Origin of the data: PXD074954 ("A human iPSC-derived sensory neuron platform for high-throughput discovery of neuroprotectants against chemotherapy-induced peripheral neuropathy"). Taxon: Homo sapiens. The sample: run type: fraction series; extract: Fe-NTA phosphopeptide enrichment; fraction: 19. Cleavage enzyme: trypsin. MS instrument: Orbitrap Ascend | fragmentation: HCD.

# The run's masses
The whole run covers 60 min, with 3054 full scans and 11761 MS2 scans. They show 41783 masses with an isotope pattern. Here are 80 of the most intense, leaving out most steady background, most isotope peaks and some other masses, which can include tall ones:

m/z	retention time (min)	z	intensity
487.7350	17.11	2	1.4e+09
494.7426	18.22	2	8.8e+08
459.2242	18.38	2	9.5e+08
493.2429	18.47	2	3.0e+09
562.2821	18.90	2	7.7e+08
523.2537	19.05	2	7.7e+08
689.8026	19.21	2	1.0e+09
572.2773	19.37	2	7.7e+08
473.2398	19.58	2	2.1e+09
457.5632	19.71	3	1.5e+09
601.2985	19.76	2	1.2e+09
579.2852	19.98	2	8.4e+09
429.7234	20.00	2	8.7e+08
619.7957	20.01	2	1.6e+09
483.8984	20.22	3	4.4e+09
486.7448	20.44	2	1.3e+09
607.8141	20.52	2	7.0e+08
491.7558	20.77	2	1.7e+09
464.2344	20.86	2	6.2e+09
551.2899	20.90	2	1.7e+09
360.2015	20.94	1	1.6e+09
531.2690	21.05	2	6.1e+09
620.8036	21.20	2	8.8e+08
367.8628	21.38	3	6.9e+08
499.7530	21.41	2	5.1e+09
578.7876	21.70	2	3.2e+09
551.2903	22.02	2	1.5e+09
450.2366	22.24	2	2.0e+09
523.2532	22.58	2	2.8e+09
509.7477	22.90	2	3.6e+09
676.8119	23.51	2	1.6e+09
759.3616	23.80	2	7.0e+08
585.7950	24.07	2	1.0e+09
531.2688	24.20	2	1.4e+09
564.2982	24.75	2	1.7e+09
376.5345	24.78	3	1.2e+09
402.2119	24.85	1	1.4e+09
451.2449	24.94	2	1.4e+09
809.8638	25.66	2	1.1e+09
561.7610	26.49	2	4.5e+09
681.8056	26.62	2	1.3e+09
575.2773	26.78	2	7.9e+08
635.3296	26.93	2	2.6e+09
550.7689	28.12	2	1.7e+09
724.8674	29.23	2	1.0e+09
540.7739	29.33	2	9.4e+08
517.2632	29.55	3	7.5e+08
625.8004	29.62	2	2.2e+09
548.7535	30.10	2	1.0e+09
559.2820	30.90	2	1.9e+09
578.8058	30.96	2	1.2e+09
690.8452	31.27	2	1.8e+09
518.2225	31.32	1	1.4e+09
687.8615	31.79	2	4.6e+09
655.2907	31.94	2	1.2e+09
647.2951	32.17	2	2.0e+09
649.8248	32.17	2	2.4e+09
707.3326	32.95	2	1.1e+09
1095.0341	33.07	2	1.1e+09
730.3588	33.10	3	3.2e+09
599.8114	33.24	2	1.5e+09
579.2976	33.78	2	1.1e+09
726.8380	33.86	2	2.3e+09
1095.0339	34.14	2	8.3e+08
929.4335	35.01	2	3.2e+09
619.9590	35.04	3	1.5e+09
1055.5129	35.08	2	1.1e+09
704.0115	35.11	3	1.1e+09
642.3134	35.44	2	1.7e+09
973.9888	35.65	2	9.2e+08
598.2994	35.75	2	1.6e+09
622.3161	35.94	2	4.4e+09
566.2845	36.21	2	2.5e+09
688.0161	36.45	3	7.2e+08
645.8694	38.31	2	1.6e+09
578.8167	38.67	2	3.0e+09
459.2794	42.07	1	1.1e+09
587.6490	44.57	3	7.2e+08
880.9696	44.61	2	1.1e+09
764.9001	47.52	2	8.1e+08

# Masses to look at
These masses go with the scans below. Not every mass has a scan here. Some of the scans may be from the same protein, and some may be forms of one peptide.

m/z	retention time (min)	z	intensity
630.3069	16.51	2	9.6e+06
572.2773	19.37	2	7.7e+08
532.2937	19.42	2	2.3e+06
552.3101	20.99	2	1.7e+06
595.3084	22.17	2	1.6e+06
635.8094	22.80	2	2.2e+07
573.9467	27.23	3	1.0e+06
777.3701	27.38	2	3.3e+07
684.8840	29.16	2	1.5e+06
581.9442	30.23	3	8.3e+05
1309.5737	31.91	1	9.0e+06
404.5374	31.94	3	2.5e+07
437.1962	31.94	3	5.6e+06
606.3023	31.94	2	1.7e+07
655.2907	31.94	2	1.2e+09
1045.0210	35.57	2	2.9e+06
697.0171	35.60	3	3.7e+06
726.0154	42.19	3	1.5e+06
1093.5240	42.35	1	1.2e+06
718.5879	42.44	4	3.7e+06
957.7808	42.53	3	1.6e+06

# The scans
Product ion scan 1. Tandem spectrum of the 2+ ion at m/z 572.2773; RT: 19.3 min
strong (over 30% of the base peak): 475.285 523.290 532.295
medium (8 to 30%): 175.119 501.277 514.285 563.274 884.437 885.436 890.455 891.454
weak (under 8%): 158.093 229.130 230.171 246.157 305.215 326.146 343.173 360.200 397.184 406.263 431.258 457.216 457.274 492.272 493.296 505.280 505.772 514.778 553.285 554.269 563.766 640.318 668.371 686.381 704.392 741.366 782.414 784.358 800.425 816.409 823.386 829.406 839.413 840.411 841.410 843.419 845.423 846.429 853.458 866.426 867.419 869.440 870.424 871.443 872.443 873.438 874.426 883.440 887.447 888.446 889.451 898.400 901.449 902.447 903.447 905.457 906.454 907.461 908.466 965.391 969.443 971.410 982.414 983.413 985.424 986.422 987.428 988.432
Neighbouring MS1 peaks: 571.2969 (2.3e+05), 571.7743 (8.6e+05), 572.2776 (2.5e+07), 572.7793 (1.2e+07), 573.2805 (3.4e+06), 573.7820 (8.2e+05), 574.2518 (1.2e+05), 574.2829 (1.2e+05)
ID: (+304.21)-TS(+79.97)PNNAR - firm
Protein: Chromodomain Y-like protein (CDYL, Q9Y232)
Fragment annotation:
175.119	y1
246.157	y2
360.200	y3
406.263	b1
784.358	b4
898.400	b5
969.443	b6
158.093	y1-NH3
229.130	y2-NH3
343.173	y3-NH3
457.216	y4-NH3
554.269	y5-NH3
640.318	y6-H3PO4
475.285	b2-H3PO4
686.381	b4-H3PO4
800.425	b5-H3PO4
523.290	precursor-H3PO4^2+
563.274	precursor-H2O^2+
563.766	precursor-NH3^2+
326.146	internal-PNN
397.184	internal-PNNA
305.215	whole tag

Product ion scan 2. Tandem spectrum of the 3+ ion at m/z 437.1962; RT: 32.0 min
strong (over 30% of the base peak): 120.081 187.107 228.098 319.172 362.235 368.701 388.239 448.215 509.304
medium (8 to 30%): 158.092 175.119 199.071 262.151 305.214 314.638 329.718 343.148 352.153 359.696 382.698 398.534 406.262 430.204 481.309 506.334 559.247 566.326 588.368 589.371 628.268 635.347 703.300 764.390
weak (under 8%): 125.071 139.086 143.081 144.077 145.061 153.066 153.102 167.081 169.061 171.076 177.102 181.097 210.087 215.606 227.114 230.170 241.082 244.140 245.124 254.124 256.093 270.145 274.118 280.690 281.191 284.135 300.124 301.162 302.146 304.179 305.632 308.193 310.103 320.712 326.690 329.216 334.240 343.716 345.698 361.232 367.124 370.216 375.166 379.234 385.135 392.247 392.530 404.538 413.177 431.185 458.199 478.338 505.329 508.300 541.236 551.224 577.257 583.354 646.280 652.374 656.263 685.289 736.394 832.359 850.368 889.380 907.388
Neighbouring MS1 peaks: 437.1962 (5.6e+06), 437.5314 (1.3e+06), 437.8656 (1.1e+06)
ID: (+304.21)-GFGS(+79.97)EEGSR - firm
Protein: RNA-binding protein 8A (RBM8A, Q9Y5S9)
Fragment annotation:
175.119	y1
262.151	y2
319.172	y3
448.215	y4
577.257	y5
362.235	b1
509.304	b2
566.326	b3
158.092	y1-NH3
244.140	y2-H2O
245.124	y2-NH3
301.162	y3-H2O
302.146	y3-NH3
430.204	y4-H2O
215.606	y4-H2O^2+
559.247	y5-H2O
646.280	y6-H3PO4
703.300	y7-H3PO4
352.153	y7-H3PO4^2+
850.368	y8-H3PO4
635.347	b4-H3PO4
764.390	b5-H3PO4
334.240	a1
481.309	a2
404.538	precursor-H3PO4^3+
145.061	internal-GS
120.081	imm F
305.214	whole tag

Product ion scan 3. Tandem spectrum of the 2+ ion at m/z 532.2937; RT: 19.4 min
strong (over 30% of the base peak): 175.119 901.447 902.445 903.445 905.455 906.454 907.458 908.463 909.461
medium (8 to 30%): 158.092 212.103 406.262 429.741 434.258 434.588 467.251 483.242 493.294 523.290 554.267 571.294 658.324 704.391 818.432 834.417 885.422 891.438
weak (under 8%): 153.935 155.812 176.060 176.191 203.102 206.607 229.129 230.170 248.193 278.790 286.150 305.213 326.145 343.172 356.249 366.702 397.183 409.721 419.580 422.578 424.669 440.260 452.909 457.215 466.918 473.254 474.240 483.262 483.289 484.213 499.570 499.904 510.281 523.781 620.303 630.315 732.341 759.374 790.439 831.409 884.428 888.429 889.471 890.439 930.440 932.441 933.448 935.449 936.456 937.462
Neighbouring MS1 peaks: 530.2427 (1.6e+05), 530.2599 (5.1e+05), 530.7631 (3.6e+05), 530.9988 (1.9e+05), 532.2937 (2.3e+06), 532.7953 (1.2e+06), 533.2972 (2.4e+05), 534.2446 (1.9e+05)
Against scan 1, this peptide measures about 79.97 Da lighter. The peaks in common include scan 1's b1 and y1. Moved by the same mass: scan 1's b4 to 704.391, b5 to 818.432, b6 to 889.471.
ID: (+304.21)-TSPNNAR - good
Protein: Chromodomain Y-like protein (CDYL, Q9Y232)
Fragment annotation:
175.119	y1
474.240	y4
571.294	y5
286.150	y5^2+
658.324	y6
406.262	b1
493.294	b2
704.391	b4
818.432	b5
889.471	b6
158.092	y1-NH3
229.129	y2-NH3
343.172	y3-NH3
457.215	y4-NH3
554.267	y5-NH3
790.439	a5
523.290	precursor-H2O^2+
523.781	precursor-NH3^2+
305.213	whole tag

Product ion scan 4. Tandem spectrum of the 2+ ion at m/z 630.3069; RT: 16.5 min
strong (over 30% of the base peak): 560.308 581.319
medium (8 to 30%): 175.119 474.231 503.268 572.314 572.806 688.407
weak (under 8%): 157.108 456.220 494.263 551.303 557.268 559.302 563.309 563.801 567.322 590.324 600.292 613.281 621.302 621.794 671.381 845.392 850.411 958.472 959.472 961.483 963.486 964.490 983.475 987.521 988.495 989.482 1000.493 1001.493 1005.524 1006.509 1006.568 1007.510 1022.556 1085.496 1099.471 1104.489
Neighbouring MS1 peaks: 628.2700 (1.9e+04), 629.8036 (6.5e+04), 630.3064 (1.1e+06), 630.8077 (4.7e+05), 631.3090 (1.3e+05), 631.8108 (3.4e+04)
ID: (+304.21)-GSRT(+79.97)PSDR - good
Protein: Neuronal cell adhesion molecule (NRCAM, Q92823)
Fragment annotation:
175.119	y1
474.231	y4
1085.496	b7
157.108	y1-H2O
456.220	y4-H2O
557.268	y5-H3PO4
688.407	b4-H3PO4
987.521	b7-H3PO4
494.263	b7-H3PO4^2+
581.319	precursor-H3PO4^2+
621.302	precursor-H2O^2+
621.794	precursor-NH3^2+

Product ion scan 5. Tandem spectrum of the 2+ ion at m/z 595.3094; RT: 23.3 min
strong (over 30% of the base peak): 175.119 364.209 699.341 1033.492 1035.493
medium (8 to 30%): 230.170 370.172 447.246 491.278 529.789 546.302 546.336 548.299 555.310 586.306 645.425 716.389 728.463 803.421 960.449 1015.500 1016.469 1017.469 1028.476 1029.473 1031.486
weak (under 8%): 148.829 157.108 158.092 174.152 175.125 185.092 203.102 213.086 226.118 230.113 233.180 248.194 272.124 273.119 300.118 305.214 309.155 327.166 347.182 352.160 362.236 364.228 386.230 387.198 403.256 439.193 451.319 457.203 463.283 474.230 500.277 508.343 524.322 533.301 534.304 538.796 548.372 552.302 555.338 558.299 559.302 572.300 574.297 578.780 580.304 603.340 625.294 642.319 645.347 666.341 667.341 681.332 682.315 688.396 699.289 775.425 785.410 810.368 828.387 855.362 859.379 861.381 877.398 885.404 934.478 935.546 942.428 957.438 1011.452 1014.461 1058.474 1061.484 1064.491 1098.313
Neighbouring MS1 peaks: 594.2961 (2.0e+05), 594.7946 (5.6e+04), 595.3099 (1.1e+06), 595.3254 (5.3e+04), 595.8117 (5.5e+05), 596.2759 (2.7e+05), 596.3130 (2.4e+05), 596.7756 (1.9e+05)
ID: (+304.21)-GEGPASPDR - firm
Protein: Neuronal cell adhesion molecule (NRCAM, Q92823)
Fragment annotation:
175.119	y1
387.198	y3
474.230	y4
642.319	y6
699.341	y7
828.387	y8
362.236	b1
491.278	b2
548.299	b3
645.347	b4
716.389	b5
803.421	b6
1015.500	b8
157.108	y1-H2O
158.092	y1-NH3
273.119	y2-NH3
370.172	y3-NH3
457.203	y4-NH3
625.294	y6-NH3
681.332	y7-H2O
682.315	y7-NH3
810.368	y8-H2O
785.410	b6-H2O
463.283	a2
688.396	a5
775.425	a6
586.306	precursor-H2O^2+
226.118	internal-GPA
300.118	internal-SPD
305.214	whole tag

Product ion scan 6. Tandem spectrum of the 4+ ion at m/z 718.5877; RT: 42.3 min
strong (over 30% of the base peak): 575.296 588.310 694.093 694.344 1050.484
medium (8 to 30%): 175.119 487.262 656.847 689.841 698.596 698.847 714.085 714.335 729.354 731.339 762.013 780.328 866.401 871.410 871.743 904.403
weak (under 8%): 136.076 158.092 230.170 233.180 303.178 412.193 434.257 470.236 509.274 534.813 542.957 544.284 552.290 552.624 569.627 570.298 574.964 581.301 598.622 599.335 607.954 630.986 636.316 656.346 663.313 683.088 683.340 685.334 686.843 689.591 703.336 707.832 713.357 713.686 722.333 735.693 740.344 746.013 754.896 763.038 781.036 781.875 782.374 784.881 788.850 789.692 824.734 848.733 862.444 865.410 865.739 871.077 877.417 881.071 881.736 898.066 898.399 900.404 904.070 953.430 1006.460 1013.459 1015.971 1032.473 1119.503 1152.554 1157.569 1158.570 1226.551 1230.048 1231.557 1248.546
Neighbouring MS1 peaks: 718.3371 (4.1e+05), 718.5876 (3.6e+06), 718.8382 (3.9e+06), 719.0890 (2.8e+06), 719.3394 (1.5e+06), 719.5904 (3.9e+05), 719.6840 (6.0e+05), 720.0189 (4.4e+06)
ID: (+304.21)-ESDK(+304.21)EDGRES(+79.97)PSYDTPSQR - firm
Protein: Sodium bicarbonate cotransporter 3 (SLC4A7, Q9Y6M7)
Fragment annotation:
175.119	y1
303.178	y2
487.262	y4
588.310	y5
703.336	y6
866.401	y7
953.430	y8
1050.484	y9
780.328	y13^2+
746.013	y16^3+
434.257	b1
636.316	b3
534.813	b4^2+
599.335	b5^2+
656.847	b6^2+
509.274	b8^3+
552.290	b9^3+
607.954	b10^3+
762.013	b14^3+
158.092	y1-NH3
470.236	y4-NH3
570.298	y5-H2O
1032.473	y9-H2O
1119.503	y10-H3PO4
1248.546	y11-H3PO4
731.339	y13-H3PO4^2+
788.850	y14-H3PO4^2+
754.896	b8-NH3^2+
862.444	b10-H3PO4^2+
694.093	precursor-H3PO4^4+
714.085	precursor-H2O^4+
714.335	precursor-NH3^4+
136.076	imm Y
552.624	b9^3+ 13C
694.344	precursor-H3PO4^4+ 13C

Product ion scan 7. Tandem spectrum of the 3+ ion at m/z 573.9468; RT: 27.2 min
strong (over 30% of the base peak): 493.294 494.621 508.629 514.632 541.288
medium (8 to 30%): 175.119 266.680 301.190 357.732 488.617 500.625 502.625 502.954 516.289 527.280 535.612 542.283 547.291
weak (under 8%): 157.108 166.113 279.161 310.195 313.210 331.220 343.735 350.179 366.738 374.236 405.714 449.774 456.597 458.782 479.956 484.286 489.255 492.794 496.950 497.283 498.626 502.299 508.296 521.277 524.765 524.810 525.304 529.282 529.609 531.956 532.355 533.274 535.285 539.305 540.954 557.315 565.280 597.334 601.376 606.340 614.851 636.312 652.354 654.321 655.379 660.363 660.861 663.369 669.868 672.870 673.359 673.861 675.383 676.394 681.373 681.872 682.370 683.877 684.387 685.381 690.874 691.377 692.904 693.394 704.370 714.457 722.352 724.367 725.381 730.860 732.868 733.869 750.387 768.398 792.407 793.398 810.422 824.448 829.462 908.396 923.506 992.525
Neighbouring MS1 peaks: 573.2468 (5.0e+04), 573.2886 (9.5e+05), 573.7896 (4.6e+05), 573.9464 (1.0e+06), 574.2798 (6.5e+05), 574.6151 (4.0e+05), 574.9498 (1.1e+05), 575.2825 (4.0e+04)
ID: (+304.21)-ARS(+79.97)LPSS(+79.97)PERR - good
Protein: Protein phosphatase 1 regulatory subunit 3D (PPP1R3D, O95685)
Fragment annotation:
175.119	y1
331.220	y2
166.113	y2^2+
557.315	y4
279.161	y4^2+
908.396	y7
532.355	b2
266.680	b2^2+
350.179	b3^2+
157.108	y1-H2O
313.210	y2-H2O
539.305	y4-H2O
810.422	y7-H3PO4
405.714	y7-H3PO4^2+
923.506	y8-H3PO4
601.376	b3-H3PO4
301.190	b3-H3PO4^2+
714.457	b4-H3PO4
357.732	b4-H3PO4^2+
449.774	b6-H3PO4^2+
533.274	b7-H3PO4^2+
724.367	b10-H3PO4^2+
541.288	precursor-H3PO4^3+

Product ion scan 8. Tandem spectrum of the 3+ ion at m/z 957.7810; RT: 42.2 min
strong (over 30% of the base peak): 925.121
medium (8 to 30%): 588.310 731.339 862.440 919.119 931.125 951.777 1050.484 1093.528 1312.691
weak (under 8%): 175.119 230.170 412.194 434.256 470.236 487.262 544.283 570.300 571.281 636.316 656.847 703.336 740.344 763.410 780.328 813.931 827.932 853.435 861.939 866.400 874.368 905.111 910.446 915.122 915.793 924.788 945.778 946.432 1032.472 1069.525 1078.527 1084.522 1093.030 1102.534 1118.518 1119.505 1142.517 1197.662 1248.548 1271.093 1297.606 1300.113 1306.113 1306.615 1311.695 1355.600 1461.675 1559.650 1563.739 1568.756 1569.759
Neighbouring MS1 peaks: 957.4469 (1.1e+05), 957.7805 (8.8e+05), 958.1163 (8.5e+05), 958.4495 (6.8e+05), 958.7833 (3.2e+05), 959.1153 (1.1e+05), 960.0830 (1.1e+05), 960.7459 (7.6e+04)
The same neutral mass as scan 6, at another charge and at about the same time. Shared peaks include that scan's b6^2+, y1, y4, y5, y6, y7, y9 and y13^2+.
ID: (+304.21)-ESDK(+304.21)EDGRES(+79.97)PSYDTPSQR - firm
Protein: Sodium bicarbonate cotransporter 3 (SLC4A7, Q9Y6M7)
Fragment annotation:
175.119	y1
487.262	y4
588.310	y5
703.336	y6
866.400	y7
1050.484	y9
1559.650	y13
780.328	y13^2+
1118.518	y16^2+
434.256	b1
636.316	b3
1197.662	b5
1312.691	b6
656.847	b6^2+
763.410	b8^2+
827.932	b9^2+
1142.517	b14^2+
470.236	y4-NH3
570.300	y5-H2O
571.281	y5-NH3
1032.472	y9-H2O
1119.505	y10-H3PO4
1248.548	y11-H3PO4
1461.675	y13-H3PO4
731.339	y13-H3PO4^2+
1069.525	y16-H3PO4^2+
862.440	b10-H3PO4^2+
1093.528	b14-H3PO4^2+
1300.113	b18-H3PO4^2+
925.121	precursor-H3PO4^3+
951.777	precursor-H2O^3+

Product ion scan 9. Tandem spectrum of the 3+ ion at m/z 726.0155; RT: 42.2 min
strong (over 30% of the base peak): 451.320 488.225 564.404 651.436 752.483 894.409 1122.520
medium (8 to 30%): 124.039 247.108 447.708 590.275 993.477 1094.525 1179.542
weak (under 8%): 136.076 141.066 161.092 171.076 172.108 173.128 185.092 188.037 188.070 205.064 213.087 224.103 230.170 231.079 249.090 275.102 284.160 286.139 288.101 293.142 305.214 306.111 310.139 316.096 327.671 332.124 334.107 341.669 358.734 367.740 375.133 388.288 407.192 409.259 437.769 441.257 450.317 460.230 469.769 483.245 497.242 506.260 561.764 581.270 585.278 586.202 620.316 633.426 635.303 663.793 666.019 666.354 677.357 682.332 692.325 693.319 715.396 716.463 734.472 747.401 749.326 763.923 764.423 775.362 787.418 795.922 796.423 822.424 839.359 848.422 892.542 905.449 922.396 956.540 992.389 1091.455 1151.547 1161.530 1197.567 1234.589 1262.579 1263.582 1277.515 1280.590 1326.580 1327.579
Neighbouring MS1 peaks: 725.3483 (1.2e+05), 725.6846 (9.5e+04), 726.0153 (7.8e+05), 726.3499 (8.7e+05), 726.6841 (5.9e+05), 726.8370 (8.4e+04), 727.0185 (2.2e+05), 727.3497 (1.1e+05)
ID: (+42.01)-S(+79.97)YGRPPPDVEGM(+15.99)TSLK(+304.21) - firm
Protein: Serine/arginine-rich splicing factor 2 (SRSF2, Q01130)
Fragment annotation:
451.320	y1
564.404	y2
651.436	y3
752.483	y4
956.540	y6
747.401	y11^2+
795.922	y12^2+
586.202	b4
992.389	b8
1091.455	b9
1277.515	b11
633.426	y3-H2O
734.472	y4-H2O
367.740	y4-H2O^2+
441.257	y5-H2O^2+
892.542	y6-CH4SO
469.769	y6-H2O^2+
715.396	y11-CH4SO^2+
763.923	y12-CH4SO^2+
275.102	b2-H3PO4
332.124	b3-H3PO4
488.225	b4-H3PO4
585.278	b5-H3PO4
293.142	b5-H3PO4^2+
682.332	b6-H3PO4
341.669	b6-H3PO4^2+
894.409	b8-H3PO4
447.708	b8-H3PO4^2+
993.477	b9-H3PO4
497.242	b9-H3PO4^2+
1122.520	b10-H3PO4
561.764	b10-H3PO4^2+
1179.542	b11-H3PO4
590.275	b11-H3PO4^2+
1326.580	b12-H3PO4
663.793	b12-H3PO4^2+
185.092	internal-PD-CO
205.064	internal-GM(+15.99)
213.087	internal-PD
231.079	internal-M(+15.99)T-H2O
249.090	internal-M(+15.99)T
286.139	internal-VEG
288.101	internal-GM(+15.99)T-H2O
306.111	internal-GM(+15.99)T
310.139	internal-PPD
316.096	internal-EGM(+15.99)-H2O
334.107	internal-EGM(+15.99)
407.192	internal-PPPD
506.260	internal-PPPDV
635.303	internal-PPPDVE
136.076	imm Y
305.214	whole tag
764.423	y12-CH4SO^2+ 13C
796.423	y12^2+ 13C
1327.579	b12-H3PO4 13C

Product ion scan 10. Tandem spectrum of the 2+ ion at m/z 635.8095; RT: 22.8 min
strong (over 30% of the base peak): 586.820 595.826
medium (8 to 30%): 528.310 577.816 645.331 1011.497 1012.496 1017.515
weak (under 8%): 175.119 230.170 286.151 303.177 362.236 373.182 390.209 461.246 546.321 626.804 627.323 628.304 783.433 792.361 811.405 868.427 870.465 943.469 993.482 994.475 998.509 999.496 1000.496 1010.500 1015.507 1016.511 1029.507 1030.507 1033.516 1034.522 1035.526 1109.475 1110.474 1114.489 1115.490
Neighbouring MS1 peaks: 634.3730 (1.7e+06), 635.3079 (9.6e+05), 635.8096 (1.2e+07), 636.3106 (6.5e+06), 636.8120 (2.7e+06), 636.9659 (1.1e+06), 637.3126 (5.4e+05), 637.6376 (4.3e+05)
ID: (+304.21)-GPS(+79.97)PSASQR - firm
Protein: Structure-specific endonuclease subunit SLX4 (SLX4, Q8IY92)
Fragment annotation:
175.119	y1
303.177	y2
390.209	y3
461.246	y4
645.331	y6
362.236	b1
286.151	y2-NH3
373.182	y3-NH3
627.323	y6-H2O
628.304	y6-NH3
811.405	y8-H3PO4
528.310	b3-H3PO4
792.361	b5-H2O
783.433	b6-H3PO4
870.465	b7-H3PO4
586.820	precursor-H3PO4^2+
626.804	precursor-H2O^2+

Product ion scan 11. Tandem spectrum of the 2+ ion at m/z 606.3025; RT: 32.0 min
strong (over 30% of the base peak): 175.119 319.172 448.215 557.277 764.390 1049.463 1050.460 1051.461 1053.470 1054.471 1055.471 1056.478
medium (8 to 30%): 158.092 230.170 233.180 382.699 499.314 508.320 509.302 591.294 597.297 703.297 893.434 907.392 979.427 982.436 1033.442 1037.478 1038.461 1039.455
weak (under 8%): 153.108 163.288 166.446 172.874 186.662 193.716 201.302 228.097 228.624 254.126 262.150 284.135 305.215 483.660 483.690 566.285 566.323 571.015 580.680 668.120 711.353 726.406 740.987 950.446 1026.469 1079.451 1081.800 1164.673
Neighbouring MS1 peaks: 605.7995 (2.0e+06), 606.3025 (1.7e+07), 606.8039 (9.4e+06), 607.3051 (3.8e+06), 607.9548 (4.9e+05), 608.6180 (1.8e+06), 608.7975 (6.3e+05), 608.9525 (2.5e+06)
Against scan 2, this peptide measures about 97.98 Da lighter. The peaks in common include scan 2's b2, b3, y1, y2, y3 and y4.
ID: (+304.21)-GFGS(-18.01)EEGSR - good / (+304.21)-GFGSE(-18.01)EGSR - speculative
Same sequence; the site is what is uncertain.
Protein: RNA-binding protein 8A (RBM8A, Q9Y5S9)
Fragment annotation (best match):
175.119	y1
262.150	y2
319.172	y3
448.215	y4
703.297	y7
509.302	b2
566.323	b3
764.390	b5
893.434	b6
950.446	b7
1037.478	b8
158.092	y1-NH3
597.297	precursor-H2O^2+
305.215	whole tag

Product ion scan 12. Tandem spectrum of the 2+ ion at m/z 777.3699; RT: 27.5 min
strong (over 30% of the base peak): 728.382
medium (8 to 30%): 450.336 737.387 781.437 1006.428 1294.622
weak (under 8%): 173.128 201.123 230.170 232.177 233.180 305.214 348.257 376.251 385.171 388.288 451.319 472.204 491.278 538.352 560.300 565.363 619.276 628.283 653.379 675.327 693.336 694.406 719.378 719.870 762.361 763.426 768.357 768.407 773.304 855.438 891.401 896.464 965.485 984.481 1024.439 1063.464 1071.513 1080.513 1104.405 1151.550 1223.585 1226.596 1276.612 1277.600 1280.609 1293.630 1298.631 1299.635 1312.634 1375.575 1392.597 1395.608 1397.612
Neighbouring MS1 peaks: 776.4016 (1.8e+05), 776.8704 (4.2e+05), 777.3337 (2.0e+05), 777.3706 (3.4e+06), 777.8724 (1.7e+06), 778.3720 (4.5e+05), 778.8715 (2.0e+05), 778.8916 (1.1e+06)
ID: (+304.21)-ADDS(+79.97)SENK(+304.21) - tentative / (+304.21)-ADS(+79.97)DSENK(+304.21) - speculative
These differ by one swap of neighbours.
Protein: Replication factor C subunit 1 (RFC1, P35251), if the peptide is right
Fragment annotation (best match):
451.319	y1
565.363	y2
694.406	y3
781.437	y4
1063.464	y6
376.251	b1
491.278	b2
773.304	b4
763.426	y4-H2O
965.485	y6-H3PO4
1080.513	y7-H3PO4
675.327	b4-H3PO4
762.361	b5-H3PO4
891.401	b6-H3PO4
348.257	a1
728.382	precursor-H3PO4^2+
305.214	whole tag

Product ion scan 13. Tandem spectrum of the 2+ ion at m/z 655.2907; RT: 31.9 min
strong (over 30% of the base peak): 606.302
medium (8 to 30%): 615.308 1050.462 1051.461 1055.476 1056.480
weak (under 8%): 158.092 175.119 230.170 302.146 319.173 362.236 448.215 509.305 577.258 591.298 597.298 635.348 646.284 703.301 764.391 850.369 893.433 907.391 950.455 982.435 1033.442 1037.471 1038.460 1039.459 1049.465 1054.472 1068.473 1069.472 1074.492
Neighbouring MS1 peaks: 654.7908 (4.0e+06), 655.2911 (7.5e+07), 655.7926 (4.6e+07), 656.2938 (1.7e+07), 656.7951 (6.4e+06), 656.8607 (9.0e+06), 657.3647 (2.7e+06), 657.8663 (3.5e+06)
Same neutral mass as scan 2, in a different charge state and at about the same time. Recurring here: that scan's b1, b2, y1, y3, y4 and y5.
ID: (+304.21)-GFGS(+79.97)EEGSR - firm
Protein: RNA-binding protein 8A (RBM8A, Q9Y5S9)
Fragment annotation:
175.119	y1
319.173	y3
448.215	y4
577.258	y5
362.236	b1
509.305	b2
158.092	y1-NH3
302.146	y3-NH3
703.301	y7-H3PO4
850.369	y8-H3PO4
635.348	b4-H3PO4
764.391	b5-H3PO4
893.433	b6-H3PO4
950.455	b7-H3PO4
606.302	precursor-H3PO4^2+
646.284	precursor-H2O^2+

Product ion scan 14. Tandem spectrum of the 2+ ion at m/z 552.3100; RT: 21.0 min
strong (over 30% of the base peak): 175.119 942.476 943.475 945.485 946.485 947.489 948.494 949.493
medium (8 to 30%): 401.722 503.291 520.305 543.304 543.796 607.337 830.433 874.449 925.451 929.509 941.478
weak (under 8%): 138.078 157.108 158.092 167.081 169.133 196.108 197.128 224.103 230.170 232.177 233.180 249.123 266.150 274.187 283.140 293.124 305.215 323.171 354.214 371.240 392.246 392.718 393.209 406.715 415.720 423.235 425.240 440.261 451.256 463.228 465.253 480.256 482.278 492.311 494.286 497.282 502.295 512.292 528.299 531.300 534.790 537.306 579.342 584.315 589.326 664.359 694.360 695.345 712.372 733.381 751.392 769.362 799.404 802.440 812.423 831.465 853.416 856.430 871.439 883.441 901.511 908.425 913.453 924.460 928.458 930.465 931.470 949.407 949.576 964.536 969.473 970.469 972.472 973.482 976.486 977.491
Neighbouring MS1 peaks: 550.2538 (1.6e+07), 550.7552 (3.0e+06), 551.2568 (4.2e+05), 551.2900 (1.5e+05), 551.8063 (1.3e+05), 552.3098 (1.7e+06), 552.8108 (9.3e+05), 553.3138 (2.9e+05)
ID: (+304.21)-SQSGS(-18.01)PVR - good
Protein: Protein TANC2 (TANC2, Q9HCD6)
Fragment annotation:
175.119	y1
274.187	y2
371.240	y3
440.261	y4
497.282	y5
584.315	y6
712.372	y7
392.246	b1
520.305	b2
607.337	b3
664.359	b4
733.381	b5
830.433	b6
929.509	b7
157.108	y1-H2O
158.092	y1-NH3
354.214	y3-NH3
423.235	y4-NH3
480.256	y5-NH3
694.360	y7-H2O
695.345	y7-NH3
502.295	b2-H2O
589.326	b3-H2O
812.423	b6-H2O
492.311	a2
579.342	a3
802.440	a6
901.511	a7
543.304	precursor-H2O^2+
543.796	precursor-NH3^2+
305.215	whole tag

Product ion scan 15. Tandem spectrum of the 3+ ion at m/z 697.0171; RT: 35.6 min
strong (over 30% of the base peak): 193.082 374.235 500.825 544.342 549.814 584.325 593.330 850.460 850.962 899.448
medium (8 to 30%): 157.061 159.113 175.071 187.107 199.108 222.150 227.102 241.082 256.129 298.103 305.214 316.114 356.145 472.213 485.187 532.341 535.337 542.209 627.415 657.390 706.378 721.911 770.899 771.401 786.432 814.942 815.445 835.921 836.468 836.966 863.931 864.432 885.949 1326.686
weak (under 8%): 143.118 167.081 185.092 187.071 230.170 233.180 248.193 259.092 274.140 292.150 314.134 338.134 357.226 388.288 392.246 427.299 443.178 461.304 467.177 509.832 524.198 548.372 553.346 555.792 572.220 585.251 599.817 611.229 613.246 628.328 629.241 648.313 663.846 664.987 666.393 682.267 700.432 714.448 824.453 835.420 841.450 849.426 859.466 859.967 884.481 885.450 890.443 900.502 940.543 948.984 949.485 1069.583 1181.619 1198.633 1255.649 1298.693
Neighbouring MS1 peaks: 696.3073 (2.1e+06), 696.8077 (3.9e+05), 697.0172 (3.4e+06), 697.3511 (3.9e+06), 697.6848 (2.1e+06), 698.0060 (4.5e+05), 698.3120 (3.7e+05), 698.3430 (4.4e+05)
ID: (+304.21)-S(+79.97)PPK(+304.21)SPEEEGAVSS - firm
Protein: Serine/arginine-rich splicing factor 2 (SRSF2, Q01130)
Fragment annotation:
193.082	y2
292.150	y3
472.213	b1
549.814	b4^2+
593.330	b5^2+
706.378	b7^2+
770.899	b8^2+
835.420	b9^2+
863.931	b10^2+
899.448	b11^2+
948.984	b12^2+
175.071	y2-H2O
274.140	y3-H2O
648.313	b3-H2O
500.825	b4-H3PO4^2+
544.342	b5-H3PO4^2+
584.325	b5-H2O^2+
657.390	b7-H3PO4^2+
721.911	b8-H3PO4^2+
786.432	b9-H3PO4^2+
814.942	b10-H3PO4^2+
850.460	b11-H3PO4^2+
890.443	b11-H2O^2+
159.113	internal-VS-CO
167.081	internal-SP-H2O
185.092	internal-SP
187.071	internal-EG
187.107	internal-VS
199.108	internal-PE-CO
227.102	internal-PE
241.082	internal-EE-H2O
259.092	internal-EE
298.103	internal-EEG-H2O
314.134	internal-SPE
316.114	internal-EEG
338.134	internal-PEE-H2O
356.145	internal-PEE
443.178	internal-SPEE
485.187	internal-PEEE
542.209	internal-PEEEG
613.246	internal-PEEEGA
627.415	internal-PPK(+304.21)
714.448	internal-PPK(+304.21)S
940.543	internal-PPK(+304.21)SPE
305.214	whole tag
771.401	b8^2+ 13C
815.445	b10-H3PO4^2+ 13C
835.921	b9^2+ 13C
850.962	b11-H3PO4^2+ 13C
864.432	b10^2+ 13C
949.485	b12^2+ 13C

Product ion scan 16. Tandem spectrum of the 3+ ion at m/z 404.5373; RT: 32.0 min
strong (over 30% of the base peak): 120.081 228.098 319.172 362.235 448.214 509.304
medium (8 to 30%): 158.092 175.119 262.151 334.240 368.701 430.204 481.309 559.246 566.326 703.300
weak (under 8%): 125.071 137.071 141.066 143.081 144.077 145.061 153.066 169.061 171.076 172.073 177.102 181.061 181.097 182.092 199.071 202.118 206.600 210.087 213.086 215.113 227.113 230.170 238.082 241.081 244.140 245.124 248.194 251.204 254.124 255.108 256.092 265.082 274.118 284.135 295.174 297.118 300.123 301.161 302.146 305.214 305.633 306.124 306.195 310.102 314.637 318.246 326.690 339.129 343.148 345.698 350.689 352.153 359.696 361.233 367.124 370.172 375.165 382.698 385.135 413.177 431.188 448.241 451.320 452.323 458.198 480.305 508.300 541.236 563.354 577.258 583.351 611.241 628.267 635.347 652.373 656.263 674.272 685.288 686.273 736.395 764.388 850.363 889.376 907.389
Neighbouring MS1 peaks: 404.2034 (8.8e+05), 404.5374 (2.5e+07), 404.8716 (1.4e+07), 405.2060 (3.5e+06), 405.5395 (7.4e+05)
Same neutral mass as scan 11, in a different charge state and at about the same time. Shared peaks include scan 11's b2, b3, b5, y1, y2, y3, y4 and y7.
ID: (+304.21)-GFGS(-18.01)EEGSR - fair / (+304.21)-GFGSE(-18.01)EGSR - speculative
Same sequence; the site is what is uncertain.
Protein: RNA-binding protein 8A (RBM8A, Q9Y5S9)
Fragment annotation (best match):
175.119	y1
262.151	y2
319.172	y3
448.214	y4
577.258	y5
703.300	y7
352.153	y7^2+
850.363	y8
362.235	b1
509.304	b2
566.326	b3
635.347	b4
764.388	b5
158.092	y1-NH3
244.140	y2-H2O
245.124	y2-NH3
301.161	y3-H2O
302.146	y3-NH3
430.204	y4-H2O
431.188	y4-NH3
559.246	y5-H2O
628.267	y6-H2O
314.637	y6-H2O^2+
685.288	y7-H2O
686.273	y7-NH3
343.148	y7-H2O^2+
334.240	a1
481.309	a2
736.395	a5
145.061	internal-GS
171.076	internal-S(-18.01)E-CO
181.061	internal-S(-18.01)E-H2O
199.071	internal-S(-18.01)E
238.082	internal-GS(-18.01)E-H2O
256.092	internal-GS(-18.01)E
274.118	internal-FGS(-18.01)
385.135	internal-GS(-18.01)EE
120.081	imm F
305.214	whole tag

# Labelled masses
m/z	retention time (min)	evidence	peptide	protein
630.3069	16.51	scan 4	(+304.21)-GSRT(+79.97)PSDR	NRCAM
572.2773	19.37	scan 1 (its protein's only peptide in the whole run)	(+304.21)-TS(+79.97)PNNAR	CDYL (rests on one peptide)
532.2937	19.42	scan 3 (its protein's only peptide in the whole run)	(+304.21)-TSPNNAR	CDYL (rests on one peptide)
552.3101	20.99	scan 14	(+304.21)-SQSGS(-18.01)PVR	TANC2
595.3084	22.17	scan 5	(+304.21)-GEGPASPDR	NRCAM
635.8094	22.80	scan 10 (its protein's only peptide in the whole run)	(+304.21)-GPS(+79.97)PSASQR	SLX4 (rests on one peptide)
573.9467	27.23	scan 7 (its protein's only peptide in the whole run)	(+304.21)-ARS(+79.97)LPSS(+79.97)PERR	PPP1R3D (rests on one peptide)
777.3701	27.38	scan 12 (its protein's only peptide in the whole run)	(+304.21)-ADDS(+79.97)SENK(+304.21) (uncertain)	RFC1, if the peptide is right (rests on one peptide)
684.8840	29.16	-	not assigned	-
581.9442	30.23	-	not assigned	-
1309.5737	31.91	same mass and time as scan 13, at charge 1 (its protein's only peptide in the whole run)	(+304.21)-GFGS(+79.97)EEGSR	RBM8A (rests on one peptide)
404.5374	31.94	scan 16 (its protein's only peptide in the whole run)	(+304.21)-GFGS(-18.01)EEGSR (site uncertain)	RBM8A (rests on one peptide)
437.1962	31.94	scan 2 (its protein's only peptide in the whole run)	(+304.21)-GFGS(+79.97)EEGSR	RBM8A (rests on one peptide)
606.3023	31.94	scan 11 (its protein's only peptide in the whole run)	(+304.21)-GFGS(-18.01)EEGSR (site uncertain)	RBM8A (rests on one peptide)
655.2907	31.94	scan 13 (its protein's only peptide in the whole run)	(+304.21)-GFGS(+79.97)EEGSR	RBM8A (rests on one peptide)
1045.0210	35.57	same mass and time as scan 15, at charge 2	(+304.21)-S(+79.97)PPK(+304.21)SPEEEGAVSS	SRSF2
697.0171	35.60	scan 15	(+304.21)-S(+79.97)PPK(+304.21)SPEEEGAVSS	SRSF2
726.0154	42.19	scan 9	(+42.01)-S(+79.97)YGRPPPDVEGM(+15.99)TSLK(+304.21)	SRSF2
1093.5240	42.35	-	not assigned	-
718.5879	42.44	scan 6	(+304.21)-ESDK(+304.21)EDGRES(+79.97)PSYDTPSQR	SLC4A7
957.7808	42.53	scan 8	(+304.21)-ESDK(+304.21)EDGRES(+79.97)PSYDTPSQR	SLC4A7

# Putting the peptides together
- Scans 4 and 5: 2 peptides of Neuronal cell adhesion molecule (NRCAM, Q92823). These scans cover residues 935-943 and 1237-1244 of its 1304 residues.
- Scans 9 and 15: 2 peptides of Serine/arginine-rich splicing factor 2 (SRSF2, Q01130). These scans cover residues 2-17 and 208-221 of its 221 residues.